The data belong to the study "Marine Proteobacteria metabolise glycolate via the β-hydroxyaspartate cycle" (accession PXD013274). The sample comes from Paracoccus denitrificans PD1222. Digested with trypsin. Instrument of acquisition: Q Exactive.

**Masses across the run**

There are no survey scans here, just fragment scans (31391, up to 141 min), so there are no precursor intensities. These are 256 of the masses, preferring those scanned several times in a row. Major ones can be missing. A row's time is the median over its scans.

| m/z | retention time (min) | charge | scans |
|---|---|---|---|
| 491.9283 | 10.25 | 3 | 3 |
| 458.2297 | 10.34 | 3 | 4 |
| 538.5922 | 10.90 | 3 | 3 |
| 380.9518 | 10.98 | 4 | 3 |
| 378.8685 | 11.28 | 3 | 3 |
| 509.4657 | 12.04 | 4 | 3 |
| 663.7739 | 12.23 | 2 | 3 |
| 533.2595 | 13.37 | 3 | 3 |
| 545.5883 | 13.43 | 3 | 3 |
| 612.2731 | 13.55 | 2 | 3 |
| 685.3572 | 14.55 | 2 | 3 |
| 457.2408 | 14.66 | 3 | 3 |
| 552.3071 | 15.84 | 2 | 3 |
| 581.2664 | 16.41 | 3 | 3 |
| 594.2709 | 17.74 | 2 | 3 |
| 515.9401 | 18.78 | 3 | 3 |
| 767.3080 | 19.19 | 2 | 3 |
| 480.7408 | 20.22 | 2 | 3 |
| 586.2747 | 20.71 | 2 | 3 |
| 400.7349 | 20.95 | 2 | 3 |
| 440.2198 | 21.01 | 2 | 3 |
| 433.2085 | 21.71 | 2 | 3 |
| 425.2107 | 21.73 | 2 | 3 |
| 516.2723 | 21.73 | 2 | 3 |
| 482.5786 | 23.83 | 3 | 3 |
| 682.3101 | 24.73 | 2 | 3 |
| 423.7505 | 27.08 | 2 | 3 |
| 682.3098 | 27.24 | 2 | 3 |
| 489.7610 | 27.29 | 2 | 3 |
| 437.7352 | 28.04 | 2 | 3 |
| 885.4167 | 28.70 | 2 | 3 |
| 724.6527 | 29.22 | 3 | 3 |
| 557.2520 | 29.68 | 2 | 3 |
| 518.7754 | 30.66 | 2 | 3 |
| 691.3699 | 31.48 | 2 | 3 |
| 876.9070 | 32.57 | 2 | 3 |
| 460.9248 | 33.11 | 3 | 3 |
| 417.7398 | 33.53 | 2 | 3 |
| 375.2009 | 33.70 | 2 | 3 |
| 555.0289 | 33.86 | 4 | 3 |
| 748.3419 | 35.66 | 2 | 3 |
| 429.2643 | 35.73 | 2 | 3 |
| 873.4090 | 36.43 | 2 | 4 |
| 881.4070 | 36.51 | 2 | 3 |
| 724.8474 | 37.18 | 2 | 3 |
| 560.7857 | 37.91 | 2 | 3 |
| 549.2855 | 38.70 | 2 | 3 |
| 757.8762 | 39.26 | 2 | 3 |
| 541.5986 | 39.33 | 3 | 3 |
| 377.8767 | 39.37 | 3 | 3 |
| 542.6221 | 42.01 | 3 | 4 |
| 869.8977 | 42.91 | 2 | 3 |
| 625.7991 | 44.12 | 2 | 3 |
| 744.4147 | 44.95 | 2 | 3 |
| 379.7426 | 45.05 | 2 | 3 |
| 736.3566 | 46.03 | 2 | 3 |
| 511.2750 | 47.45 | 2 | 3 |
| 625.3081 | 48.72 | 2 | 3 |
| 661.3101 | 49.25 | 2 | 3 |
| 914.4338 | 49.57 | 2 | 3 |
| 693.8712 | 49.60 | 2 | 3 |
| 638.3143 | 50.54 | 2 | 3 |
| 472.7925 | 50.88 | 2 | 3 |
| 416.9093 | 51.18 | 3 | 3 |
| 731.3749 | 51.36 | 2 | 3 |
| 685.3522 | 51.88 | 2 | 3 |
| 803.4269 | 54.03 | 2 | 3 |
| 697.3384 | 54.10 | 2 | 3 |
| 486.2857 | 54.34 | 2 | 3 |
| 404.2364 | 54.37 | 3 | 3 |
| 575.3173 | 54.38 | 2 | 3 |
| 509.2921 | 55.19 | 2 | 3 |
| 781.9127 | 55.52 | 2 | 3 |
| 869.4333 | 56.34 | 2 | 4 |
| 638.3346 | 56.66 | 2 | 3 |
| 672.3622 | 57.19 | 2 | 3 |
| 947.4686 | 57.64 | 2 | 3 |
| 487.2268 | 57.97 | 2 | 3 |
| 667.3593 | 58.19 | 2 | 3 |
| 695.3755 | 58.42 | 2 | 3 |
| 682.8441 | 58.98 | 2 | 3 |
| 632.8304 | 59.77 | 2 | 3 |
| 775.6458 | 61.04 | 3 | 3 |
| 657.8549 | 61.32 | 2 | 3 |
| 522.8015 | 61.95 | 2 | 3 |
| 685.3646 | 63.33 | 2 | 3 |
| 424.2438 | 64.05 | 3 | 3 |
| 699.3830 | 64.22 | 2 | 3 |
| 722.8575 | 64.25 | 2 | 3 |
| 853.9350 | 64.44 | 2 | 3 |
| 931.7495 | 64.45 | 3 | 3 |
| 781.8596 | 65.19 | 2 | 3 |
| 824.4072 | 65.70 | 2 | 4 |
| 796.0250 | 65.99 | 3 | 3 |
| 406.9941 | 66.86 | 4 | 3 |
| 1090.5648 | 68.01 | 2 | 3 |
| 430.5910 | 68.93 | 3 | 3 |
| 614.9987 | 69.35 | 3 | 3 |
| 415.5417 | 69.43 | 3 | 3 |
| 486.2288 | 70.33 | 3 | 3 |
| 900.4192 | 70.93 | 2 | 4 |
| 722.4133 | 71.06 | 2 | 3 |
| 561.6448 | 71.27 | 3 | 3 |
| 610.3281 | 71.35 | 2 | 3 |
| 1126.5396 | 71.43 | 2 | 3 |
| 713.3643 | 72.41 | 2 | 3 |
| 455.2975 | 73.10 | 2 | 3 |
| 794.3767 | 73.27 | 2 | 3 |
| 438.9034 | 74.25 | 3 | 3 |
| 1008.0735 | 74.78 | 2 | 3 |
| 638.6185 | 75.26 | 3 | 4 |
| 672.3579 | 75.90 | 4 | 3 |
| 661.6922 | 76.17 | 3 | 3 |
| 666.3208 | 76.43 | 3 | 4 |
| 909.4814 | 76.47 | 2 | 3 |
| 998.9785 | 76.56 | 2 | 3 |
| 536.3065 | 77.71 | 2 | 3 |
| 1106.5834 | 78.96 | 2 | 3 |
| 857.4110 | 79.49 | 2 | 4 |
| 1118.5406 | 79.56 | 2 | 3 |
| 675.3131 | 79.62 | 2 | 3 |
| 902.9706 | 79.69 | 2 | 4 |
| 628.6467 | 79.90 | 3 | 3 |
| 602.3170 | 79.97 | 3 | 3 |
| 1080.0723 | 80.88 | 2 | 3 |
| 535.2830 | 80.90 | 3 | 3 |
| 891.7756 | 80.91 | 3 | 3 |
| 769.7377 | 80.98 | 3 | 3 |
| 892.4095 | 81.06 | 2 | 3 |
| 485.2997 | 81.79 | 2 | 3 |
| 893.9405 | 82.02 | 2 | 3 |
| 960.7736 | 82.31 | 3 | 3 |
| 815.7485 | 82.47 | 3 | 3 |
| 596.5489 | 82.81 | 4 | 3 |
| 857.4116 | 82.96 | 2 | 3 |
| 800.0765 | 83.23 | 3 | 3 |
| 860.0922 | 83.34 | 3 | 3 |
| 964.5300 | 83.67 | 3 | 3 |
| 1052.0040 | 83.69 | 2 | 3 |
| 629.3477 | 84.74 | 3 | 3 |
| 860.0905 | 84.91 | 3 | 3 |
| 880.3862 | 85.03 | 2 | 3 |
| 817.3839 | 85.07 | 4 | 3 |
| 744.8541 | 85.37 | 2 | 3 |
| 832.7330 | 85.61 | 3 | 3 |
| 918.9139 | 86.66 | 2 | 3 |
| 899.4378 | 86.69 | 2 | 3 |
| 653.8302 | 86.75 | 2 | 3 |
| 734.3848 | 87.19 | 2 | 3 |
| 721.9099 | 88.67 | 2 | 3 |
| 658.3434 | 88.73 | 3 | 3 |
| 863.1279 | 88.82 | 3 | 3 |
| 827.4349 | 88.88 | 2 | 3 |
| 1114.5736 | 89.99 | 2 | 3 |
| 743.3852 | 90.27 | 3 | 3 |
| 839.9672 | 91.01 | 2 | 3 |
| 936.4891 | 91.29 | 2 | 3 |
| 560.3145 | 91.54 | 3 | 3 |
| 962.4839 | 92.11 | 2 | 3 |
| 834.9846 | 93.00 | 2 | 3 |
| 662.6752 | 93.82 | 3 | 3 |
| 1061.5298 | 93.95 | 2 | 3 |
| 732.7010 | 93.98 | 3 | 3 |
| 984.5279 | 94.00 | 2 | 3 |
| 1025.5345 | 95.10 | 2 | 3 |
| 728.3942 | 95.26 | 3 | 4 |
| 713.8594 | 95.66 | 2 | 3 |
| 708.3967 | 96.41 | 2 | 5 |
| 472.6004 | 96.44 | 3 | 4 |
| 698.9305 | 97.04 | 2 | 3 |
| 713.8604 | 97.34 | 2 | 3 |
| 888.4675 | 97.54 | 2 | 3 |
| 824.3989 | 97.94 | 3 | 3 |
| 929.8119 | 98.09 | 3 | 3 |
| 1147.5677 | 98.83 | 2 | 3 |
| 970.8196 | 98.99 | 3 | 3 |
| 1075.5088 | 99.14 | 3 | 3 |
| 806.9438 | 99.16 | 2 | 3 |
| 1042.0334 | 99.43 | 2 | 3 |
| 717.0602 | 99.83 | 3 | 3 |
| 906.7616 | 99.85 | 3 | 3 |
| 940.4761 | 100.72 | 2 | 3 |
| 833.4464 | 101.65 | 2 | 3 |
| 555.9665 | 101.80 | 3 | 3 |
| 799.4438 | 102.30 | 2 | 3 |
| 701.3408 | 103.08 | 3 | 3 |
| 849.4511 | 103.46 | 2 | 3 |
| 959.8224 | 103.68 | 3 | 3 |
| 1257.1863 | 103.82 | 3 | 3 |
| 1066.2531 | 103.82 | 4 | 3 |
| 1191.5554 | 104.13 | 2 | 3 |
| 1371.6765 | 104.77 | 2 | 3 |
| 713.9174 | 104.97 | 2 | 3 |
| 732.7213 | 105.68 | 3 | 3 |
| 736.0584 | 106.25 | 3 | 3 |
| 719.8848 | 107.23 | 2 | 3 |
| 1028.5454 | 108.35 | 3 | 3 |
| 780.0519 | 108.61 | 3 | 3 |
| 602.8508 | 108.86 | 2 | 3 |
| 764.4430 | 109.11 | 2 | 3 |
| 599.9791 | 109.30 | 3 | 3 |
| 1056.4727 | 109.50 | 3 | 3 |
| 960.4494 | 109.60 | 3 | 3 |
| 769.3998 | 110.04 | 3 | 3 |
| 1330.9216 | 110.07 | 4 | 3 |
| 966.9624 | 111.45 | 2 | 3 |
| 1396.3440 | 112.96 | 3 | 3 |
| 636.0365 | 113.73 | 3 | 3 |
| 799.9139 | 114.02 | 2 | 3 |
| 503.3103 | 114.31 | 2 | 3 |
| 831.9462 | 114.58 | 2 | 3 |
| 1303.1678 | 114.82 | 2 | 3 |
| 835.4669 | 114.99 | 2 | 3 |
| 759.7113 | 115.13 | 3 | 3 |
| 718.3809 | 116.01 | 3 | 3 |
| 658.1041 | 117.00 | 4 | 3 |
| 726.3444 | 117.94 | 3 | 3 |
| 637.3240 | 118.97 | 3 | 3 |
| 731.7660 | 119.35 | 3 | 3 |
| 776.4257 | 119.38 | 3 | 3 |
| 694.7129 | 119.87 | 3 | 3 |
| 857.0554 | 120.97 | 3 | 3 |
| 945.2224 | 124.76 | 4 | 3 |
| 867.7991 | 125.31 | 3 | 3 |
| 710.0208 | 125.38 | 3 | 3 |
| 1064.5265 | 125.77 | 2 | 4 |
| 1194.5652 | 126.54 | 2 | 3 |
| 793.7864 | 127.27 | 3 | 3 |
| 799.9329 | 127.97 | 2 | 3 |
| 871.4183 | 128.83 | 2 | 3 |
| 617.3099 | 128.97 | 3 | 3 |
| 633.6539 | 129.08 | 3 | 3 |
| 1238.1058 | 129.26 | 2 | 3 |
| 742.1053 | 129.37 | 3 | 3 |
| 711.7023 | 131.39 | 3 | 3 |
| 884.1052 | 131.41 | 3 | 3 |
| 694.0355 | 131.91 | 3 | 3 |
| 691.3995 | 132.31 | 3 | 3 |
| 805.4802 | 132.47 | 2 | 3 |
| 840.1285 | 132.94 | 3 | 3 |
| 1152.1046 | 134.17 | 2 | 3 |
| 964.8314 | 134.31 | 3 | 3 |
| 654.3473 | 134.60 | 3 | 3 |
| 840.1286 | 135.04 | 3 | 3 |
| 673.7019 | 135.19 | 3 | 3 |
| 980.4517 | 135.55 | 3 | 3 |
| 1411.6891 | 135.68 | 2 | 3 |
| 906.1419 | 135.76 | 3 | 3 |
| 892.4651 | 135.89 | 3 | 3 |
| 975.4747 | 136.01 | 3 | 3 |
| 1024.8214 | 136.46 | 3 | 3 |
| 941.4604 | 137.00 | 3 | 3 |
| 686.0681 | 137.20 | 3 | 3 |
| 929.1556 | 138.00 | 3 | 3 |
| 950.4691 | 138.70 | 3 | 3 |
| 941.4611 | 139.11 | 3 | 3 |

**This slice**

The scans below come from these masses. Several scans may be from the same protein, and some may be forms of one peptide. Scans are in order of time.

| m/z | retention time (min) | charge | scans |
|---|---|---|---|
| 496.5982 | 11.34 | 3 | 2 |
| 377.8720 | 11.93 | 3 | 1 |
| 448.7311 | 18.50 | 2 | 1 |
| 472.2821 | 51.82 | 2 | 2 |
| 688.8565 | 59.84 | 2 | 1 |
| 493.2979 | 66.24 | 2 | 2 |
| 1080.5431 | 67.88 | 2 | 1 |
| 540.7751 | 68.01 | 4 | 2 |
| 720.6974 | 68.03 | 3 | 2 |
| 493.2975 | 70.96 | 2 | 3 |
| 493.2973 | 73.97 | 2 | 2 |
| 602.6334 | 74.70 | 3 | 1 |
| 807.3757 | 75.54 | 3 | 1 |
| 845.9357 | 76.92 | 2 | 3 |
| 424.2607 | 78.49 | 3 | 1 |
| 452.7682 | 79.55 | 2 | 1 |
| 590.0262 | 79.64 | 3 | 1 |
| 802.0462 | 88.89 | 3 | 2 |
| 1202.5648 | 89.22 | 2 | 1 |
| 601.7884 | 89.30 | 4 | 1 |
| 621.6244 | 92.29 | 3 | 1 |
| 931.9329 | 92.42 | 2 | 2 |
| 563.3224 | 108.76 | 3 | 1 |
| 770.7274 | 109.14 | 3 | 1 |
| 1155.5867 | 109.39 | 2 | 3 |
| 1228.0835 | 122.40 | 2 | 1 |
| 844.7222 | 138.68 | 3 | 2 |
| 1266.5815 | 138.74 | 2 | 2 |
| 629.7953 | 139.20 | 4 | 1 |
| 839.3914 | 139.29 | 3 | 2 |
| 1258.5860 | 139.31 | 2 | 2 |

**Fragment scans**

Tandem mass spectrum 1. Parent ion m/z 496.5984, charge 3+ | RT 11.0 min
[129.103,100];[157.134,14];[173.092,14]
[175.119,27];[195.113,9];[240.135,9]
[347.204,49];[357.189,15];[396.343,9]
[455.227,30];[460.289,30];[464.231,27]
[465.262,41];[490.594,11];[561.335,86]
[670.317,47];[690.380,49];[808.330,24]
Fragment annotation:
173.092	a2
175.119	y1
347.204	y3
357.189	b3
455.227	b8-H2O^2
460.289	y4
464.231	b8^2
465.262	y8-H2O^2
490.594	p-H2O^3
561.335	y5
670.317	b6
690.380	y6
Possible sequences: {"EARPSEKETLTAR": 0.99}
Protein: Polyribonucleotide nucleotidyltransferase (pnp, A1B5P9)

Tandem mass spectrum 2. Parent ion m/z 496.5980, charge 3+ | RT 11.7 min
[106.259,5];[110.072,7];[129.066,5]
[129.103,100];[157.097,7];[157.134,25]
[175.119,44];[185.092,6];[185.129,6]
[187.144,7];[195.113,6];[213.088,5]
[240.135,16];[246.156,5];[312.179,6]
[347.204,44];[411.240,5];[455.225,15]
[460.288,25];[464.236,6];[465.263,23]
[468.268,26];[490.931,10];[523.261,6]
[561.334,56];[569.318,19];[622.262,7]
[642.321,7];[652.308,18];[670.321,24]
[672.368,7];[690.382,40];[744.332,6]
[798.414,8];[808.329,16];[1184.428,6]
The same precursor as scan 1. Recurring here: that scan's b6, b8^2, y1, y3, y4, y5 and y6.
Fragment annotation:
157.097	internal-PS-CO
175.119	y1
185.092	internal-PS
246.156	y2
347.204	y3
455.225	b8-H2O^2
460.288	y4
464.236	b8^2
465.263	y8-H2O^2
490.931	p-NH3^3
523.261	b5-H2O
561.334	y5
642.321	a6
652.308	b6-H2O
670.321	b6
672.368	y6-H2O
690.382	y6
798.414	b7
Possible sequences: {"EARPSEKETLTAR": 0.99}
Protein: Polyribonucleotide nucleotidyltransferase (pnp, A1B5P9)

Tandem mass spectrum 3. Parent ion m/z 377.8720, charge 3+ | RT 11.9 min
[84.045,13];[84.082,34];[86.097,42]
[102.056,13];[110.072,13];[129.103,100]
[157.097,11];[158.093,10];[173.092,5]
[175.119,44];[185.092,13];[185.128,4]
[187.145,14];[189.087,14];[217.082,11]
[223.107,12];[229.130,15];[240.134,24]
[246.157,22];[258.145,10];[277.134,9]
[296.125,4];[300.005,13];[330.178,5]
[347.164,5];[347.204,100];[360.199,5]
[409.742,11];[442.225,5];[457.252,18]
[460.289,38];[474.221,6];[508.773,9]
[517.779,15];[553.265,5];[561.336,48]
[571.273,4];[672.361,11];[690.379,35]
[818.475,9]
Relative to scan 2, this peptide measures about 356.18 Da lighter. The peaks in common include that scan's y1, y2, y3, y4, y5 and y6.
Fragment annotation:
84.045	imm(E-H2O)
84.082	imm(K-NH3)
86.097	imm(L/I)
102.056	imm(E)
157.097	a2
158.093	y1-NH3
173.092	internal-TA
175.119	y1
185.092	b2
189.087	internal-SE-CO
217.082	internal-SE
229.130	y2-NH3
240.134	internal-EK-H2O
246.157	y2
258.145	internal-EK
277.134	b5-H2O^2
296.125	b3-H2O
330.178	y3-NH3
347.204	y3
409.742	y7^2
460.289	y4
474.221	internal-SEKE
508.773	y9-H2O^2
517.779	y9^2
553.265	b5-H2O
561.336	y5
571.273	b5
690.379	y6
818.475	y7
Possible sequences: {"PSEKETLTAR": 0.99}
Protein: Polyribonucleotide nucleotidyltransferase (pnp, A1B5P9)

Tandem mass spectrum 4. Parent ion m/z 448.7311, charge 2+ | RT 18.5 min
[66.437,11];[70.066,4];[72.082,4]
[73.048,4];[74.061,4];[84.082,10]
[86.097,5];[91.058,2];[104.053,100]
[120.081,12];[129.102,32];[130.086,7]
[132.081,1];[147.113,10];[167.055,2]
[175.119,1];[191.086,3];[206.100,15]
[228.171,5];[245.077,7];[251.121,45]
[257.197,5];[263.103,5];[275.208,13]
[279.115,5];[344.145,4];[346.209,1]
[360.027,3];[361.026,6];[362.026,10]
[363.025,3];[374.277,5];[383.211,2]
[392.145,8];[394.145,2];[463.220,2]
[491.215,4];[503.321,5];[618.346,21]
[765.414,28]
Fragment annotation:
72.082	imm(V)
84.082	imm(K-NH3)
104.053	imm(M)
120.081	imm(F)
129.102	y1-H2O
130.086	y1-NH3
147.113	y1
228.171	internal-VK
245.077	internal-DE
251.121	a2
257.197	y2-H2O
263.103	internal-FD
275.208	y2
279.115	b2
344.145	internal-DEV
374.277	y3
383.211	y6^2
392.145	internal-FDE
394.145	b3
491.215	internal-FDEV
503.321	y4
618.346	y5
765.414	y6
Possible sequences: {"MFDEVKK": 0.99}
Protein: Polyribonucleotide nucleotidyltransferase (pnp, A1B5P9)

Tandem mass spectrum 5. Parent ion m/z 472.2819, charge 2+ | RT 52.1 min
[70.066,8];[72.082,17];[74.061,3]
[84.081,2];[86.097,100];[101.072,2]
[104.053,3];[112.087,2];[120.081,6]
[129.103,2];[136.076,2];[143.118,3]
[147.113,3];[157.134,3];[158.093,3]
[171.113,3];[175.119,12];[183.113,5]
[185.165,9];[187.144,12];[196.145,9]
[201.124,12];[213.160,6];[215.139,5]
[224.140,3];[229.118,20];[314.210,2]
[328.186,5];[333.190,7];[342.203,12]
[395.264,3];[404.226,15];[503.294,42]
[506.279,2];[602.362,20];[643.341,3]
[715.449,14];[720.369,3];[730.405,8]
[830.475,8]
Fragment annotation:
72.082	imm(V)
74.061	imm(T)
86.097	imm(L/I)
112.087	imm(R-NH3)
143.118	internal-VA-CO
158.093	y1-NH3
171.113	internal-VA
175.119	y1
185.165	internal-LV-CO
201.124	a2
213.160	internal-LV
229.118	b2
314.210	a3
328.186	internal-DLV
333.190	y3
342.203	b3
404.226	y4
503.294	y5
602.362	y6
715.449	y7
830.475	y8
Possible sequences: {"LDLVVAGTR": 0.99}
Protein: Polyribonucleotide nucleotidyltransferase (pnp, A1B5P9)

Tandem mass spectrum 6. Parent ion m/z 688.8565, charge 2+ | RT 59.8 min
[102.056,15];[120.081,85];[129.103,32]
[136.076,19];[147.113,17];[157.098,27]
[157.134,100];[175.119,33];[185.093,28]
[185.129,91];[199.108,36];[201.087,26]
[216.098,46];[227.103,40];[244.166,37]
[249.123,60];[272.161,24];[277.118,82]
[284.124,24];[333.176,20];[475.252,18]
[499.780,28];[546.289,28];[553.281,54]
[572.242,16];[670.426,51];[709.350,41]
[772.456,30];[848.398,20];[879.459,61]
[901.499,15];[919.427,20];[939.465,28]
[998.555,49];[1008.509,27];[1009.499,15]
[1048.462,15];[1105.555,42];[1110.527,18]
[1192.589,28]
Fragment annotation:
102.056	imm(E)
129.103	y1-H2O
136.076	imm(Y)
147.113	y1
157.098	internal-SP-CO
157.134	a2
185.093	internal-SP
185.129	b2
199.108	internal-PE-CO
227.103	internal-PE
244.166	a3
272.161	b3
284.124	internal-PEG
333.176	y3
475.252	y5
546.289	y6
553.281	y11^2
709.350	y7
879.459	y9
1008.509	y10
1105.555	y11
1192.589	y12
Possible sequences: {"AISPEGLYAAAGEK": 0.99}
Protein: Uncharacterized protein (Pden_3721, A1B8E4)

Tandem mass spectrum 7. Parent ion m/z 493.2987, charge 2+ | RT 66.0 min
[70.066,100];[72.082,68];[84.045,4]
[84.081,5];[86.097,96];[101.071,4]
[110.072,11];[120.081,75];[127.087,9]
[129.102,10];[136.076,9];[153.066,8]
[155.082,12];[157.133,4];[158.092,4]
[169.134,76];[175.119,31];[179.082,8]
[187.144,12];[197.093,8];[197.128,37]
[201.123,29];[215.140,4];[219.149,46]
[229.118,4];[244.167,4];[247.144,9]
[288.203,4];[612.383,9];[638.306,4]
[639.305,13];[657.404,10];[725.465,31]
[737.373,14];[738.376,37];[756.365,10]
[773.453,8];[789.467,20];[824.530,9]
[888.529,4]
Fragment annotation: no assignments
Possible sequences: no reliable match

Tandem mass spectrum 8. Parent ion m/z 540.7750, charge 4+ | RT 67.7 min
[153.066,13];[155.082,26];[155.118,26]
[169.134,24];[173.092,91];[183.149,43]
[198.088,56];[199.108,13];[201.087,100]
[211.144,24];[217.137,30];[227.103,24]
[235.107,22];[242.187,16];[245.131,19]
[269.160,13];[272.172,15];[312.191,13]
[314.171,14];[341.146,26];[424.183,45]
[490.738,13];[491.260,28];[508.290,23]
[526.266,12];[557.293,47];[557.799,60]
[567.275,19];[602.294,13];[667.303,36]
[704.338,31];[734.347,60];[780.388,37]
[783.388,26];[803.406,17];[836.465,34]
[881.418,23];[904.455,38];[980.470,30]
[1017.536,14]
Fragment annotation:
199.108	a2
227.103	b2
312.191	internal-PLT
491.260	b5-H2O
508.290	internal-PKPGQ
557.799	y9^2
567.275	y4
704.338	y5
734.347	b7-H2O
803.406	y6
881.418	b8-H2O
904.455	y7
1017.536	y8
Possible sequences: {"EPKPGQDFFPLTVHYQEK": 0.90}
Protein: Polyribonucleotide nucleotidyltransferase (pnp, A1B5P9)

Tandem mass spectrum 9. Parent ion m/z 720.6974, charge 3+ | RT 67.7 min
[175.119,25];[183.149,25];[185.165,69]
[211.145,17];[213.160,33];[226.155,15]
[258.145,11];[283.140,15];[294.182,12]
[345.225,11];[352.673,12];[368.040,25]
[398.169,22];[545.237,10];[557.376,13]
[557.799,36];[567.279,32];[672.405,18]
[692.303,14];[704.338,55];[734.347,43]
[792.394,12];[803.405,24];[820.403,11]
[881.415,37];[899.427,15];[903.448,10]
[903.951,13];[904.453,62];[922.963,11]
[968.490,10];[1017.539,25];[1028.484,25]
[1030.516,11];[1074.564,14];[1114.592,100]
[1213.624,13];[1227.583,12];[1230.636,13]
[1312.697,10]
The same neutral mass as scan 8, in a different charge state and at about the same time. Recurring here: scan 8's y4, y5, y6, y7, y8 and y9^2.
Fragment annotation:
183.149	internal-PL-CO
211.145	internal-PL
226.155	internal-PK
258.145	y2-H2O
283.140	internal-PGQ
352.673	y5^2
398.169	internal-PGQD
545.237	internal-PGQDF
557.799	y9^2
567.279	y4
692.303	internal-PGQDFF
704.338	y5
734.347	b7-H2O
803.405	y6
881.415	b8-H2O
899.427	b8
903.448	y15^2
903.951	y15^2 iso1
904.453	y7
1017.539	y8
1028.484	b9-H2O
1114.592	y9
Possible sequences: {"EPKPGQDFFPLTVHYQEK": 0.90}
Protein: Polyribonucleotide nucleotidyltransferase (pnp, A1B5P9)

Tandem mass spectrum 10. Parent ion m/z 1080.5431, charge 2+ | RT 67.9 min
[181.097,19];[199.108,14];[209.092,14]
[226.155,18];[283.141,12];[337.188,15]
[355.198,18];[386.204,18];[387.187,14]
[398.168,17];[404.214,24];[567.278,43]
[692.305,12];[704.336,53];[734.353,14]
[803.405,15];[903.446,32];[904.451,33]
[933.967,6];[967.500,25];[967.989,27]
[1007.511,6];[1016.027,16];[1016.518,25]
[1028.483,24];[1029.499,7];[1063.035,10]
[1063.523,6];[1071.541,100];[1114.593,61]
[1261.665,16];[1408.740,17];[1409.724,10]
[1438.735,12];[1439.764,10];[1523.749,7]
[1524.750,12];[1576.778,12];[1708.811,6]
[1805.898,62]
The same neutral mass as scan 8, in a different charge state and at about the same time. Shared peaks include scan 8's y4, y5, y6 and y7.
Fragment annotation:
199.108	a2
209.092	b2-H2O
226.155	internal-PK
283.141	internal-PGQ
337.188	b3-H2O
355.198	b3
386.204	y3-H2O
387.187	y3-NH3
398.168	internal-PGQD
404.214	y3
567.278	y4
692.305	internal-PGQDFF
704.336	y5
734.353	b7-H2O
803.405	y6
903.446	y15^2
904.451	y7
933.967	b16-H2O^2
967.500	y16^2
1007.511	y17-NH3^2
1016.027	y17^2
1028.483	b9-H2O
1071.541	p-H2O^2
1114.593	y9
1261.665	y10
1408.740	y11
1438.735	b13-H2O
1523.749	y12
1524.750	y12 iso1
1576.778	b14-NH3
1708.811	y14
1805.898	y15
Possible sequences: {"EPKPGQDFFPLTVHYQEK": 0.99}
Protein: Polyribonucleotide nucleotidyltransferase (pnp, A1B5P9)

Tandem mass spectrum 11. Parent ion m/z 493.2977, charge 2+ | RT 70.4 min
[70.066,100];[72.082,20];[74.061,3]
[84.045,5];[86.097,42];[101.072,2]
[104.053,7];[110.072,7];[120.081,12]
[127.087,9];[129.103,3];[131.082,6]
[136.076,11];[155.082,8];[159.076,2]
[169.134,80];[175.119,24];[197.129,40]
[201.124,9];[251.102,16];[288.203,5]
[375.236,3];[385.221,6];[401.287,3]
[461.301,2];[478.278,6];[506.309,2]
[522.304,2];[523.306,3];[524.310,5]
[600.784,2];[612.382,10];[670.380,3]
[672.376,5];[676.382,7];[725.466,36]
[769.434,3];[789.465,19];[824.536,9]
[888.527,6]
Fragment annotation:
70.066	imm(P)
72.082	imm(V)
84.045	imm(Q-NH3)
86.097	imm(L/I)
101.072	imm(Q)
104.053	imm(M)
169.134	a2
175.119	y1
197.129	b2
288.203	y2
401.287	y3
461.301	p-CH4SO^2
612.382	y5-CH4SO
676.382	y5
725.466	y6-CH4SO
789.465	y6
824.536	y7-CH4SO
888.527	y7
Possible sequences: {"PVLQM[Oxidation]ILR": 0.85}
Protein: Small ribosomal subunit protein uS9 (rpsI, A1B6B0)

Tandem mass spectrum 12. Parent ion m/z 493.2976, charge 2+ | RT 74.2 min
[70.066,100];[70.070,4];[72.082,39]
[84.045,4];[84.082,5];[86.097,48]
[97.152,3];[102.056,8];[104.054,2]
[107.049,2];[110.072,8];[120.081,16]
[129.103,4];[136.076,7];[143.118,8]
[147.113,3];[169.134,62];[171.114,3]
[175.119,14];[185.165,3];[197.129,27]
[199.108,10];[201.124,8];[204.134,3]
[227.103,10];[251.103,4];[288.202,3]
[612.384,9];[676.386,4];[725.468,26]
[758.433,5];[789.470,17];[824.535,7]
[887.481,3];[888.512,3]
Fragment annotation: no assignments
Possible sequences: no confident match

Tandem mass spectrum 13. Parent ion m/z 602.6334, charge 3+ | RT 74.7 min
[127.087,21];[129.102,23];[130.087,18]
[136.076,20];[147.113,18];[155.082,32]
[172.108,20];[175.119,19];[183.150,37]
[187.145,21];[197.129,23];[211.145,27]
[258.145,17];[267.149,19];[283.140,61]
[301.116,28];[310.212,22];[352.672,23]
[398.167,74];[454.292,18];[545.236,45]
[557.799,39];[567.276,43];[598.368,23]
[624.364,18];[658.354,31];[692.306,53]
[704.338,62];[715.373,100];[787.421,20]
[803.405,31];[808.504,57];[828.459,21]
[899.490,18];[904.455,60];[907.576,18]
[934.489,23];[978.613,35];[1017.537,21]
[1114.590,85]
Against scan 9, the neutral mass is about 354.19 Da lighter. The peaks in common include that scan's y4, y5, y5^2, y6, y7, y8, y9 and y9^2. Moved by the same mass: scan 9's b8 to 545.236 (b5 here).
Fragment annotation:
127.087	a2
129.102	y1-H2O
130.087	y1-NH3
136.076	imm(Y)
147.113	y1
155.082	b2
183.150	internal-PL-CO
211.145	internal-PL
258.145	y2-H2O
283.140	b3
301.116	internal-GQD
352.672	y5^2
398.167	b4
545.236	b5
557.799	y9^2
567.276	y4
692.306	b6
704.338	y5
803.405	y6
904.455	y7
1017.537	y8
1114.590	y9
Possible sequences: {"PGQDFFPLTVHYQEK": 0.99}
Protein: Polyribonucleotide nucleotidyltransferase (pnp, A1B5P9)

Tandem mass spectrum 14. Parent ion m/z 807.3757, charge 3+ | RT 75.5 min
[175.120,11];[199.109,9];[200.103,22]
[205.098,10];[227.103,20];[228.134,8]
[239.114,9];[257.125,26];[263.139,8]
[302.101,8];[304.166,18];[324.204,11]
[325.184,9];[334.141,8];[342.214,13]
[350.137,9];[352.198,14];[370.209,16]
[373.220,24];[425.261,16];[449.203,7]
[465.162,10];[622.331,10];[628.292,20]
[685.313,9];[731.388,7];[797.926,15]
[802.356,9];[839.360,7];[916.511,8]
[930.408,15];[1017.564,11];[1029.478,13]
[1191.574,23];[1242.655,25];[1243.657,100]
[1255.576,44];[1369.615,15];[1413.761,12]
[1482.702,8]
Fragment annotation:
175.120	y1
302.101	internal-DGE
304.166	b3
334.141	internal-FAD
350.137	internal-GEY
425.261	y3
449.203	internal-GEYV
465.162	internal-DGEY
628.292	y10^2
685.313	y11^2
802.356	y6
839.360	b8
930.408	y7
1029.478	y8
1191.574	y10-CH4SO
1255.576	y10
1369.615	y11
1482.702	y12
Possible sequences: {"VGFADGEYVLNPEVQDM[Oxidation]DHLR": 0.99}
Protein: Polyribonucleotide nucleotidyltransferase (pnp, A1B5P9)

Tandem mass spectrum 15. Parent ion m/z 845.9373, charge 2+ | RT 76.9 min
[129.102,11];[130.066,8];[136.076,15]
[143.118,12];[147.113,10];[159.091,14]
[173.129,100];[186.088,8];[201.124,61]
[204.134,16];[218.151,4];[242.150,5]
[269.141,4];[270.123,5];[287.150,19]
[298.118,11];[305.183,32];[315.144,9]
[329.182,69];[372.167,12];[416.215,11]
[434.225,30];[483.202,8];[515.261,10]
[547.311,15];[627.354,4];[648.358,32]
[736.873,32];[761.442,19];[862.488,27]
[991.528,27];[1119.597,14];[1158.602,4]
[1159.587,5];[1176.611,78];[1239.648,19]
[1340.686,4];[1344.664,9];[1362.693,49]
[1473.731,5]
Fragment annotation:
129.102	y1-H2O
147.113	y1
159.091	imm(W)
173.129	a2
186.088	internal-GQ
201.124	b2
204.134	y2
242.150	internal-IQ
287.150	internal-QW-CO
305.183	y3
315.144	internal-QW
329.182	b3
372.167	internal-QWG
416.215	y4-H2O
434.225	y4
515.261	b4
547.311	y5
648.358	y6
736.873	y13-H2O^2
761.442	y7
862.488	y8
991.528	y9
1119.597	y10
1158.602	y11-H2O
1159.587	y11-NH3
1176.611	y11
1239.648	b11-H2O
1362.693	y12
1473.731	y13-NH3
Possible sequences: {"SIQWGQETLTLETGK": 0.99}
Protein: Polyribonucleotide nucleotidyltransferase (pnp, A1B5P9)

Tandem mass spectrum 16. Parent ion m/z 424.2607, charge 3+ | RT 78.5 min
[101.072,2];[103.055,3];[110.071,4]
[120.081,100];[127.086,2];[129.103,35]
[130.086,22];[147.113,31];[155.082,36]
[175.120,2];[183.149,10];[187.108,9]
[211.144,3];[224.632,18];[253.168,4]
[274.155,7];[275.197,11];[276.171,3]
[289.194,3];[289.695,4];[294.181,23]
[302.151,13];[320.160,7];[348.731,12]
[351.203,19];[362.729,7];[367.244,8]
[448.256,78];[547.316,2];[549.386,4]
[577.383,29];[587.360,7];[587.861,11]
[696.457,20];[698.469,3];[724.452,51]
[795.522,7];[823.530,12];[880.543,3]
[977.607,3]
Fragment annotation:
120.081	imm(F)
127.086	internal-PG-CO
129.103	y1-H2O
130.086	y1-NH3
147.113	y1
155.082	internal-PG
175.120	b3-H2O^2
183.149	a2
211.144	b2
224.632	y4^2
276.171	y2-H2O
289.194	b5^2
294.181	y2
302.151	internal-PGF
351.203	y3
362.729	b6^2
367.244	b3
448.256	y4
549.386	a5
577.383	b5
587.360	y10^2
696.457	a6
724.452	b6
Possible sequences: {"PIRPLFVPGFK": 0.99}
Protein: Polyribonucleotide nucleotidyltransferase (pnp, A1B5P9)

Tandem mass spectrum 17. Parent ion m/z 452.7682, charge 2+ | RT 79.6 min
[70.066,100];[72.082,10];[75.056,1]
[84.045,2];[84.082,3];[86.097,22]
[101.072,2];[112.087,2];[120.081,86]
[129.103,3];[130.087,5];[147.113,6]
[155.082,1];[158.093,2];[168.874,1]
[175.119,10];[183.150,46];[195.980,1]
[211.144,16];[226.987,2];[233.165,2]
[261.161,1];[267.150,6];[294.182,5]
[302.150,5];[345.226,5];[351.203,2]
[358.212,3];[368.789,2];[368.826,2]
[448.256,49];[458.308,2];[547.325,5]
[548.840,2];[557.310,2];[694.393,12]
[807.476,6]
Relative to scan 16, the neutral mass is about 366.24 Da lighter. Recurring here: that scan's b2, y1, y2, y3 and y4. Moved by the same mass: that scan's b6 to 358.212 (b3 here).
Fragment annotation:
70.066	imm(P)
72.082	imm(V)
84.082	imm(K-NH3)
86.097	imm(L/I)
120.081	imm(F)
129.103	y1-H2O
130.087	y1-NH3
147.113	y1
155.082	internal-PG
183.150	a2
211.144	b2
233.165	internal-LF-CO
261.161	internal-LF
294.182	y2
302.150	internal-PGF
351.203	y3
358.212	b3
448.256	y4
547.325	y5
694.393	y6
807.476	y7
Possible sequences: {"PLFVPGFK": 0.99}
Protein: Polyribonucleotide nucleotidyltransferase (pnp, A1B5P9)

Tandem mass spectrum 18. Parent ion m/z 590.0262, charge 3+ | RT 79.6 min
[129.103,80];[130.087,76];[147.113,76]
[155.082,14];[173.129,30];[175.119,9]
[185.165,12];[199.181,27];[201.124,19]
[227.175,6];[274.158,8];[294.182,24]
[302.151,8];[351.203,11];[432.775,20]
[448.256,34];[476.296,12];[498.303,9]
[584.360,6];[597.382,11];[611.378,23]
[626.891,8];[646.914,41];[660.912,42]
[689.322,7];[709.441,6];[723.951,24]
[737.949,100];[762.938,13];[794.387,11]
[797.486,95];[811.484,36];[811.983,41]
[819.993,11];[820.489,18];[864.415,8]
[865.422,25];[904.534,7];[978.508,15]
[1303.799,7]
Compared with scan 16, this peptide measures about 497.30 Da heavier. Recurring here: scan 16's y1, y2, y3 and y4. Shifted by that mass, divided by the ion's charge: scan 16's b6^2 to 611.378 (b10^2 here).
Fragment annotation:
129.103	y1-H2O
130.087	y1-NH3
147.113	y1
155.082	internal-PG
199.181	a2
227.175	b2
294.182	y2
302.151	internal-PGF
351.203	y3
432.775	b7^2
448.256	y4
476.296	y12^3
498.303	b4
611.378	b10^2
660.912	b11^2
709.441	b12^2
737.949	b13^2
762.938	y13-NH3^2
811.484	b14^2
811.983	b14^2 iso1
904.534	y8
1303.799	b11-NH3
Possible sequences: {"LIDRPIRPLFVPGFK": 0.99}
Protein: Polyribonucleotide nucleotidyltransferase (pnp, A1B5P9)

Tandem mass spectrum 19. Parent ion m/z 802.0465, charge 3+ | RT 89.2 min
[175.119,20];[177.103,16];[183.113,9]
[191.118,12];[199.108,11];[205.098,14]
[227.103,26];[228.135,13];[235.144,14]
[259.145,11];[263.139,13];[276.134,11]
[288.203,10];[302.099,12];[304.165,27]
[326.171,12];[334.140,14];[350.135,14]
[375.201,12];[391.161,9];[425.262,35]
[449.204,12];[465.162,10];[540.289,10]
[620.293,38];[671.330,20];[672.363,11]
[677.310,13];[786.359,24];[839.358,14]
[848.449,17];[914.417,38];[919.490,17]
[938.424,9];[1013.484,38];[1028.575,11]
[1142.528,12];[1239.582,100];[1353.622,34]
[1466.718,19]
Compared with scan 14, the neutral mass is about 15.99 Da lighter. The peaks in common include that scan's b3, b8, y1 and y3. Shifted by that mass, divided by the ion's charge: scan 14's y6 to 786.359, y7 to 914.417, y8 to 1013.484, y10 to 1239.582, y10^2 to 620.293.
Fragment annotation:
175.119	y1
177.103	internal-GF-CO
199.108	internal-PE-CO
205.098	internal-GF
227.103	internal-PE
228.135	internal-LN
235.144	internal-YV-CO
263.139	internal-YV
276.134	internal-GFA
288.203	y2
302.099	internal-DGE
304.165	b3
326.171	internal-PEV
334.140	internal-FAD
350.135	internal-GEY
375.201	b4
391.161	internal-GFAD
425.262	y3
449.204	internal-GEYV
465.162	internal-DGEY
540.289	y4
620.293	y10^2
671.330	y5
677.310	y11^2
786.359	y6
839.358	b8
914.417	y7
938.424	b9
1013.484	y8
1142.528	y9
1239.582	y10
1353.622	y11
1466.718	y12
Possible sequences: {"VGFADGEYVLNPEVQDMDHLR": 0.99}
Protein: Polyribonucleotide nucleotidyltransferase (pnp, A1B5P9)

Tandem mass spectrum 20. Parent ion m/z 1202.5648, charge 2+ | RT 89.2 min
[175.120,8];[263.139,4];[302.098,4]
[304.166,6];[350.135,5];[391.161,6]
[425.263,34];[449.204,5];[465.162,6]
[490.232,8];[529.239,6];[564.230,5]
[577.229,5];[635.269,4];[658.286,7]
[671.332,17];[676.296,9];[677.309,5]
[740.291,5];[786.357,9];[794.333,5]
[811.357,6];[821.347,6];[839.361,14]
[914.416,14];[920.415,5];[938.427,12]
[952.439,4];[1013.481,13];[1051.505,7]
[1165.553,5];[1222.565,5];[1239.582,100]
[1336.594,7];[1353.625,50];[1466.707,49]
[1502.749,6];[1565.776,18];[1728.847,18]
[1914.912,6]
Same neutral mass as scan 19, in a different charge state and at about the same time. Shared peaks include that scan's y5, y6, y7, y8, y10, y11, y11^2 and y12.
Fragment annotation:
175.120	y1
263.139	internal-YV
302.098	internal-DGE
304.166	b3
350.135	internal-GEY
391.161	internal-GFAD
425.263	y3
449.204	internal-GEYV
465.162	internal-DGEY
490.232	b5
529.239	b6-H2O
658.286	b7-H2O
671.332	y5
676.296	b7
677.309	y11^2
786.357	y6
821.347	b8-H2O
839.361	b8
914.416	y7
920.415	b9-H2O
938.427	b9
1013.481	y8
1051.505	b10
1165.553	b11
1222.565	y10-NH3
1239.582	y10
1336.594	y11-NH3
1353.625	y11
1466.707	y12
1565.776	y13
1728.847	y14
1914.912	y16
Possible sequences: {"VGFADGEYVLNPEVQDMDHLR": 0.99}
Protein: Polyribonucleotide nucleotidyltransferase (pnp, A1B5P9)

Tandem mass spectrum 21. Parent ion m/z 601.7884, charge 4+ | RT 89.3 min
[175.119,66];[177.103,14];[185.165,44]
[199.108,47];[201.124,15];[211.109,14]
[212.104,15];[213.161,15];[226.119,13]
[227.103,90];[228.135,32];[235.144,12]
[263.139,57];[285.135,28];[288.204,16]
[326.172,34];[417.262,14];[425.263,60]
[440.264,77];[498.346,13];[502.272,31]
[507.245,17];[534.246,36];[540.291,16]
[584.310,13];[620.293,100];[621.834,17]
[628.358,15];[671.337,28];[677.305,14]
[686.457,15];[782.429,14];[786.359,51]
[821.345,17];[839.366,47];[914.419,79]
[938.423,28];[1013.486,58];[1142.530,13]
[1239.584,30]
Same neutral mass as scan 19, at another charge and at about the same time. Shared peaks include scan 19's y4, y5, y6, y7, y8, y9, y10 and y10^2.
Fragment annotation:
175.119	y1
185.165	internal-VL-CO
199.108	internal-PE-CO
212.104	internal-NP
213.161	internal-VL
227.103	internal-PE
228.135	internal-LN
235.144	internal-YV-CO
263.139	internal-YV
288.204	y2
326.172	internal-PEV
425.263	y3
507.245	y8^2
540.291	y4
620.293	y10^2
671.337	y5
786.359	y6
821.345	b8-H2O
839.366	b8
914.419	y7
938.423	b9
1013.486	y8
1142.530	y9
1239.584	y10
Possible sequences: {"VGFADGEYVLNPEVQDMDHLR": 0.99}
Protein: Polyribonucleotide nucleotidyltransferase (pnp, A1B5P9)

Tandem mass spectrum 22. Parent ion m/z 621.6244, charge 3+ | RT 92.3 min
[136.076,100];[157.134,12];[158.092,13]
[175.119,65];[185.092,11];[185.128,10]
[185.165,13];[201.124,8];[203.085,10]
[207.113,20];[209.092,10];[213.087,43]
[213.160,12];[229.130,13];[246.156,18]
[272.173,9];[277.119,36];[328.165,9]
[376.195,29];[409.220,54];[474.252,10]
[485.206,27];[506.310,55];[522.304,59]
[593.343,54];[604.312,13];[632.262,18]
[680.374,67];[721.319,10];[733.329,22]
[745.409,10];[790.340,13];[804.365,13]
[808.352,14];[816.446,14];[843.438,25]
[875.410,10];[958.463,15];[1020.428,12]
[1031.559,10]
Fragment annotation:
136.076	imm(Y)
157.134	internal-AL-CO
158.092	y1-NH3
175.119	y1
185.092	internal-SP
185.128	internal-AL
209.092	b2-H2O
213.087	internal-PD
229.130	y2-NH3
246.156	y2
277.119	internal-FE
409.220	y3
485.206	b4-H2O
522.304	y4
593.343	y5
680.374	y6
721.319	b6
790.340	b7-H2O
808.352	b7
843.438	y7
958.463	y8
1020.428	b9
Possible sequences: {"EPFEFASPDYSALYAR": 0.99}
Protein: Polyribonucleotide nucleotidyltransferase (pnp, A1B5P9)

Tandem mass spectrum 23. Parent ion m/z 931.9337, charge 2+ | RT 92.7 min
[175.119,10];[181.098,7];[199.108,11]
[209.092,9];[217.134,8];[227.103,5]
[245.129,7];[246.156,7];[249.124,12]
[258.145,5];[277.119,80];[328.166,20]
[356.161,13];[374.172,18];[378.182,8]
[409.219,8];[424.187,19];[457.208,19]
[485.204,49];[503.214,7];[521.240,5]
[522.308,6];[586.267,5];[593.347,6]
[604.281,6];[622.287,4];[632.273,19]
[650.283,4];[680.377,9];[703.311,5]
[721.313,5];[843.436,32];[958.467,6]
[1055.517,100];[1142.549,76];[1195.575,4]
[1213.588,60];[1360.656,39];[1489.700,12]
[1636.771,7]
The same neutral mass as scan 22, at another charge and at about the same time. Recurring here: that scan's y1, y2, y3, y4, y5, y6, y7 and y8.
Fragment annotation:
175.119	y1
199.108	a2
209.092	b2-H2O
217.134	internal-PF-CO
227.103	b2
245.129	internal-PF
246.156	y2
249.124	internal-FE-CO
277.119	internal-FE
356.161	b3-H2O
374.172	b3
409.219	y3
424.187	internal-FEF
485.204	b4-H2O
503.214	b4
521.240	internal-PFEF
522.308	y4
593.347	y5
622.287	a5
632.273	b5-H2O
650.283	b5
680.377	y6
703.311	b6-H2O
721.313	b6
843.436	y7
958.467	y8
1055.517	y9
1142.549	y10
1195.575	y11-H2O
1213.588	y11
1360.656	y12
1489.700	y13
1636.771	y14
Possible sequences: {"EPFEFASPDYSALYAR": 0.99}
Protein: Polyribonucleotide nucleotidyltransferase (pnp, A1B5P9)

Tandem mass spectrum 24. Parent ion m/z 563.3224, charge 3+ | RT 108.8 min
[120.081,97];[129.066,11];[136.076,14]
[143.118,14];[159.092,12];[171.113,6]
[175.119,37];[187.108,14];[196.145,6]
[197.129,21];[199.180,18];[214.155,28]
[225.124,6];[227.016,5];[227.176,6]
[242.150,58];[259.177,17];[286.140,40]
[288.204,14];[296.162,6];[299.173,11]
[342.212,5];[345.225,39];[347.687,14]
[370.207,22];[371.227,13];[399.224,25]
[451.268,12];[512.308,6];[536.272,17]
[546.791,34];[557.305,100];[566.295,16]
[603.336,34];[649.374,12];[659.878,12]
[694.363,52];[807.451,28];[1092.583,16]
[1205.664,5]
Fragment annotation:
129.066	b2
143.118	internal-GL-CO
171.113	internal-GL
175.119	y1
199.180	internal-IL-CO
214.155	a3
227.176	internal-IL
242.150	b3
286.140	internal-LGD
288.204	y2
299.173	internal-GLQ
342.212	a4
345.225	y3
347.687	y6^2
370.207	b4
399.224	internal-ILGD
546.791	y10^2
557.305	y5
603.336	y11^2
659.878	y12^2
694.363	y6
807.451	y7
1092.583	y10
1205.664	y11
Possible sequences: {"AGLQILGDILHPDGIR": 0.99}
Protein: Uncharacterized protein (Pden_3721, A1B8E4)

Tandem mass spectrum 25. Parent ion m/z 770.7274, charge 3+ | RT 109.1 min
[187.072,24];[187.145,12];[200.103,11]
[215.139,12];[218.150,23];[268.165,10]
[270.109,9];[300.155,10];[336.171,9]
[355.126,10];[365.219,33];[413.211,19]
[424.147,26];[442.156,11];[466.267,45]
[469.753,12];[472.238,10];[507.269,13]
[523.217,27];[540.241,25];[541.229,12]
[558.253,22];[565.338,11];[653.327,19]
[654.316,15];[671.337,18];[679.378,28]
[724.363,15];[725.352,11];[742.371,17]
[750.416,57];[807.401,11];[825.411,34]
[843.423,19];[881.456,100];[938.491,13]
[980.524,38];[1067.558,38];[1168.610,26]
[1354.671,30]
Fragment annotation:
187.072	internal-AD
187.145	internal-TL-CO
200.103	b2
215.139	internal-TL
218.150	y2
300.155	internal-LGE
355.126	b4-NH3
365.219	y3
442.156	b5-NH3
466.267	y4
540.241	b6-H2O
541.229	b6-NH3
558.253	b6
565.338	y5
653.327	b7-H2O
654.316	b7-NH3
671.337	b7
679.378	y6
724.363	b8-H2O
725.352	b8-NH3
742.371	b8
750.416	y7
825.411	b9-H2O
843.423	b9
881.456	y8
938.491	b10-H2O
980.524	y9
1067.558	y10
1168.610	y11
1354.671	y13
Possible sequences: {"QADGSVIATLGETSVMANVTFAK": 0.99}
Protein: Polyribonucleotide nucleotidyltransferase (pnp, A1B5P9)

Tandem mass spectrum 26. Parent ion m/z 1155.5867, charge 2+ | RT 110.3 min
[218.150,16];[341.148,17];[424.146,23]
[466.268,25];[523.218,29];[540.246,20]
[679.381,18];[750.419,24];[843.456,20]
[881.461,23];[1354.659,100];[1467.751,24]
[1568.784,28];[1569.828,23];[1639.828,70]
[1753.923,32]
Same neutral mass as scan 25, in a different charge state. Shared peaks include scan 25's y2, y4, y6, y7, y8 and y13.
Fragment annotation:
218.150	y2
466.268	y4
540.246	b6-H2O
679.381	y6
750.419	y7
881.461	y8
1354.659	y13
1467.751	y14
1568.784	y15
1639.828	y16
Possible sequences: {"QADGSVIATLGETSVMANVTFAK": 0.90}
Protein: Polyribonucleotide nucleotidyltransferase (pnp, A1B5P9)

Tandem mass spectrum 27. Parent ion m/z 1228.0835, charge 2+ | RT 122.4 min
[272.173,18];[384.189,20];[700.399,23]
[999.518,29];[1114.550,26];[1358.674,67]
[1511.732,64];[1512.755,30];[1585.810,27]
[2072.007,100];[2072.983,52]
Fragment annotation:
272.173	y2
384.189	b5
999.518	y9
1114.550	y10
1358.674	y12
1585.810	y14
2072.007	y18
Possible sequences: {"GGPATPEMEQVMLDAILNSDNPR": 0.90}
Protein: Uncharacterized protein (Pden_3721, A1B8E4)

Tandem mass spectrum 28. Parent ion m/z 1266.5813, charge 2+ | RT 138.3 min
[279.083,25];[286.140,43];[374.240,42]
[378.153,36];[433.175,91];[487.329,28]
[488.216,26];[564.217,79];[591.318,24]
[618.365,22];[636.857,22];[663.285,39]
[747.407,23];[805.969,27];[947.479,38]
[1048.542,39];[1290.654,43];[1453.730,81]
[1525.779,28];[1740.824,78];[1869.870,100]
Fragment annotation:
279.083	internal-M[Oxidation]M
286.140	b3
374.240	y4
378.153	internal-VM[Oxidation]M
433.175	b4
487.329	y5
564.217	b5
618.365	y6
663.285	b6
747.407	y7
947.479	y9
1048.542	y10
1290.654	y12
1453.730	y13
1740.824	y16
1869.870	y17
Possible sequences: {"DAVM[Oxidation]MVESEAYELTEAEMLGAVK": 0.95}
Protein: Polyribonucleotide nucleotidyltransferase (pnp, A1B5P9)

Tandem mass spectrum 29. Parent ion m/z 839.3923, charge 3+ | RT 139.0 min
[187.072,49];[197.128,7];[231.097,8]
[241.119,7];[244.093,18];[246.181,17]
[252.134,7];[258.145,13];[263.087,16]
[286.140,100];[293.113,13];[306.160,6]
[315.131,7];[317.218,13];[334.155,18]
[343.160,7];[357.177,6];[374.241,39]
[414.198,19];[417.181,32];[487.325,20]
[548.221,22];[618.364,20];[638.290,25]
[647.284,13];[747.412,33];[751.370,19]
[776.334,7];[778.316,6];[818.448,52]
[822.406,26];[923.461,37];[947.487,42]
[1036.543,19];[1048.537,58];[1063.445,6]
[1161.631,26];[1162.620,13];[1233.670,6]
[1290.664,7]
Relative to scan 28, this peptide measures about 15.99 Da lighter. Recurring here: scan 28's b3, y4, y5, y6, y7, y9, y10 and y12. Moved by the same mass: that scan's b4 to 417.181, b5 to 548.221, b6 to 647.284.
Fragment annotation:
187.072	b2
231.097	internal-TE
246.181	y2
258.145	a3
263.087	internal-MM
286.140	b3
293.113	internal-YE
317.218	y3
374.241	y4
417.181	b4
487.325	y5
548.221	b5
618.364	y6
647.284	b6
747.412	y7
776.334	b7
818.448	y8
947.487	y9
1048.537	y10
1063.445	b10
1161.631	y11
1290.664	y12
Possible sequences: {"DAVMMVESEAYELTEAEMLGAVK": 0.99}
Protein: Polyribonucleotide nucleotidyltransferase (pnp, A1B5P9)

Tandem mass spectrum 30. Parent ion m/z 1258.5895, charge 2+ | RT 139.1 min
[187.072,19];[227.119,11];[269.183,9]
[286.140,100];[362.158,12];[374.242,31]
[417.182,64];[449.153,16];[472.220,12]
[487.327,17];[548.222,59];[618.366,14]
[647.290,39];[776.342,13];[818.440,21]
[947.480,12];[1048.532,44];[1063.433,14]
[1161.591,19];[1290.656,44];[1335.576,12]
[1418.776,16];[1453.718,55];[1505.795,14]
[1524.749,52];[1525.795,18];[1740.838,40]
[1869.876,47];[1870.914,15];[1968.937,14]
The same neutral mass as scan 29, at another charge and at about the same time. Recurring here: scan 29's b10, y4, y5, y6, y8, y9, y10 and y12.
Fragment annotation:
187.072	b2
286.140	b3
362.158	internal-VMM
374.242	y4
417.182	b4
487.327	y5
548.222	b5
618.366	y6
647.290	b6
776.342	b7
818.440	y8
947.480	y9
1048.532	y10
1063.433	b10
1290.656	y12
1453.718	y13
1524.749	y14
1740.838	y16
1869.876	y17
1968.937	y18
Possible sequences: {"DAVMMVESEAYELTEAEMLGAVK": 0.99}
Protein: Polyribonucleotide nucleotidyltransferase (pnp, A1B5P9)

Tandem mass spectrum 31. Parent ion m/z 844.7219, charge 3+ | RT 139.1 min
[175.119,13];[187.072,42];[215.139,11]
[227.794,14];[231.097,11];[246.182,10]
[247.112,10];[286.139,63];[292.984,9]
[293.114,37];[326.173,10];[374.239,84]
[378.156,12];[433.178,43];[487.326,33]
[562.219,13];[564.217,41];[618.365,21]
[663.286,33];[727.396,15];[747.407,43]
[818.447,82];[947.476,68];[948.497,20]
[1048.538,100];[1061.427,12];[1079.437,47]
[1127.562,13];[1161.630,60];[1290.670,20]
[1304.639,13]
The same neutral mass as scan 28, in a different charge state. Shared peaks include scan 28's b6, y4, y5, y6, y7, y9, y10 and y12.
Fragment annotation:
187.072	b2
215.139	internal-LT
231.097	internal-TE
246.182	y2
247.112	internal-VM[Oxidation]
286.139	b3
293.114	internal-YE
374.239	y4
378.156	internal-VM[Oxidation]M
433.178	b4
487.326	y5
564.217	b5
618.365	y6
663.286	b6
747.407	y7
818.447	y8
947.476	y9
1048.538	y10
1061.427	b10-H2O
1079.437	b10
1161.630	y11
1290.670	y12
Possible sequences: {"DAVM[Oxidation]MVESEAYELTEAEMLGAVK": 0.90, "DAVMM[Oxidation]VESEAYELTEAEMLGAVK": 0.10}
Positional isomers that this scan does not fully resolve.
Protein: Polyribonucleotide nucleotidyltransferase (pnp, A1B5P9)

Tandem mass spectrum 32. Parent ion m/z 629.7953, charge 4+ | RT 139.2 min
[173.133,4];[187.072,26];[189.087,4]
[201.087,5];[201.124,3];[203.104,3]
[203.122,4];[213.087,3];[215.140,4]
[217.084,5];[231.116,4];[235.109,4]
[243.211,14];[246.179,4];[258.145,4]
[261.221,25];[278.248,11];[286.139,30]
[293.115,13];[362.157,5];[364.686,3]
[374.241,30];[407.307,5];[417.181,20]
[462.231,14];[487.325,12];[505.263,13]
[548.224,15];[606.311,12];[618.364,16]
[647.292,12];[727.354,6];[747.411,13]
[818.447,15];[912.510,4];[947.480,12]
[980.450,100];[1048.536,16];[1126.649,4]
The same neutral mass as scan 29, at another charge and at about the same time. Shared peaks include scan 29's y2, y4, y5, y6, y7, y8, y9 and y10.
Fragment annotation:
187.072	b2
189.087	internal-ES-CO
201.087	internal-EA
203.122	internal-VM-CO
215.140	internal-LT
217.084	internal-ES
231.116	internal-VM
235.109	internal-AY
246.179	y2
258.145	a3
286.139	b3
293.115	internal-YE
362.157	internal-VMM
374.241	y4
417.181	b4
487.325	y5
548.224	b5
618.364	y6
647.292	b6
747.411	y7
818.447	y8
947.480	y9
1048.536	y10
Possible sequences: {"DAVMMVESEAYELTEAEMLGAVK": 0.99}
Protein: Polyribonucleotide nucleotidyltransferase (pnp, A1B5P9)

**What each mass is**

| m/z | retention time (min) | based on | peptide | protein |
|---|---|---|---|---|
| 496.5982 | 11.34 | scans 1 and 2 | EARPSEKETLTAR | pnp |
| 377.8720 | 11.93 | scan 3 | PSEKETLTAR | pnp |
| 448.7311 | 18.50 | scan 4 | MFDEVKK | pnp |
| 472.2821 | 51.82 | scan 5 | LDLVVAGTR | pnp |
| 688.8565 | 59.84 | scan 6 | AISPEGLYAAAGEK | Uncharacterized protein (A1B8E4) |
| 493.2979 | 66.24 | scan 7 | unlabelled | - |
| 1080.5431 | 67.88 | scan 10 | EPKPGQDFFPLTVHYQEK | pnp |
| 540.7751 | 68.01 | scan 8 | EPKPGQDFFPLTVHYQEK | pnp |
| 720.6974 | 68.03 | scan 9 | EPKPGQDFFPLTVHYQEK | pnp |
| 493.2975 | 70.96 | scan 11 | PVLQM[Oxidation]ILR | rpsI |
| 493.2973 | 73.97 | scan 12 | unlabelled | - |
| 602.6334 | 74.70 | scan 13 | PGQDFFPLTVHYQEK | pnp |
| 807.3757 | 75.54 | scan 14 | VGFADGEYVLNPEVQDM[Oxidation]DHLR | pnp |
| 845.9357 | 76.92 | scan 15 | SIQWGQETLTLETGK | pnp |
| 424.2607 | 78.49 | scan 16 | PIRPLFVPGFK | pnp |
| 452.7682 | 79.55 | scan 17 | PLFVPGFK | pnp |
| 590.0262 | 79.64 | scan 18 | LIDRPIRPLFVPGFK | pnp |
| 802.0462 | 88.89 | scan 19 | VGFADGEYVLNPEVQDMDHLR | pnp |
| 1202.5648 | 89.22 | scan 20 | VGFADGEYVLNPEVQDMDHLR | pnp |
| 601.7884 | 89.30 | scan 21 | VGFADGEYVLNPEVQDMDHLR | pnp |
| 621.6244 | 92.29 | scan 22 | EPFEFASPDYSALYAR | pnp |
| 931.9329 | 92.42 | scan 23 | EPFEFASPDYSALYAR | pnp |
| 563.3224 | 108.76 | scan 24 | AGLQILGDILHPDGIR | Uncharacterized protein (A1B8E4) |
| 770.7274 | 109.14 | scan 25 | QADGSVIATLGETSVMANVTFAK | pnp |
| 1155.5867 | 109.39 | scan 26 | QADGSVIATLGETSVMANVTFAK | pnp |
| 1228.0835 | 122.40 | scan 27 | GGPATPEMEQVMLDAILNSDNPR | Uncharacterized protein (A1B8E4) |
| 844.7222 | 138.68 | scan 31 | DAVM[Oxidation]MVESEAYELTEAEMLGAVK (site uncertain) | pnp |
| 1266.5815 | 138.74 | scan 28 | DAVM[Oxidation]MVESEAYELTEAEMLGAVK | pnp |
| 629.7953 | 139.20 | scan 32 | DAVMMVESEAYELTEAEMLGAVK | pnp |
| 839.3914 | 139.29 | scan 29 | DAVMMVESEAYELTEAEMLGAVK | pnp |
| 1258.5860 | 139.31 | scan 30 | DAVMMVESEAYELTEAEMLGAVK | pnp |

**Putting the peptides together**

- Scans 1, 2, 3, 4, 5, 8, 9, 10, 13, 14, 15, 16, 17, 18, 19, 20, 21, 22, 23, 25, 26, 28, 29, 30, 31 and 32: 14 peptides of Polyribonucleotide nucleotidyltransferase (pnp, A1B5P9). These scans cover residues 1-22, 26-66, 81-108, 154-174, 181-212 and 235-250 of its 715 residues.
- Scans 6, 24 and 27: 3 peptides of Uncharacterized protein (Pden_3721, A1B8E4). These scans cover residues 54-76, 92-105 and 203-218 of its 291 residues.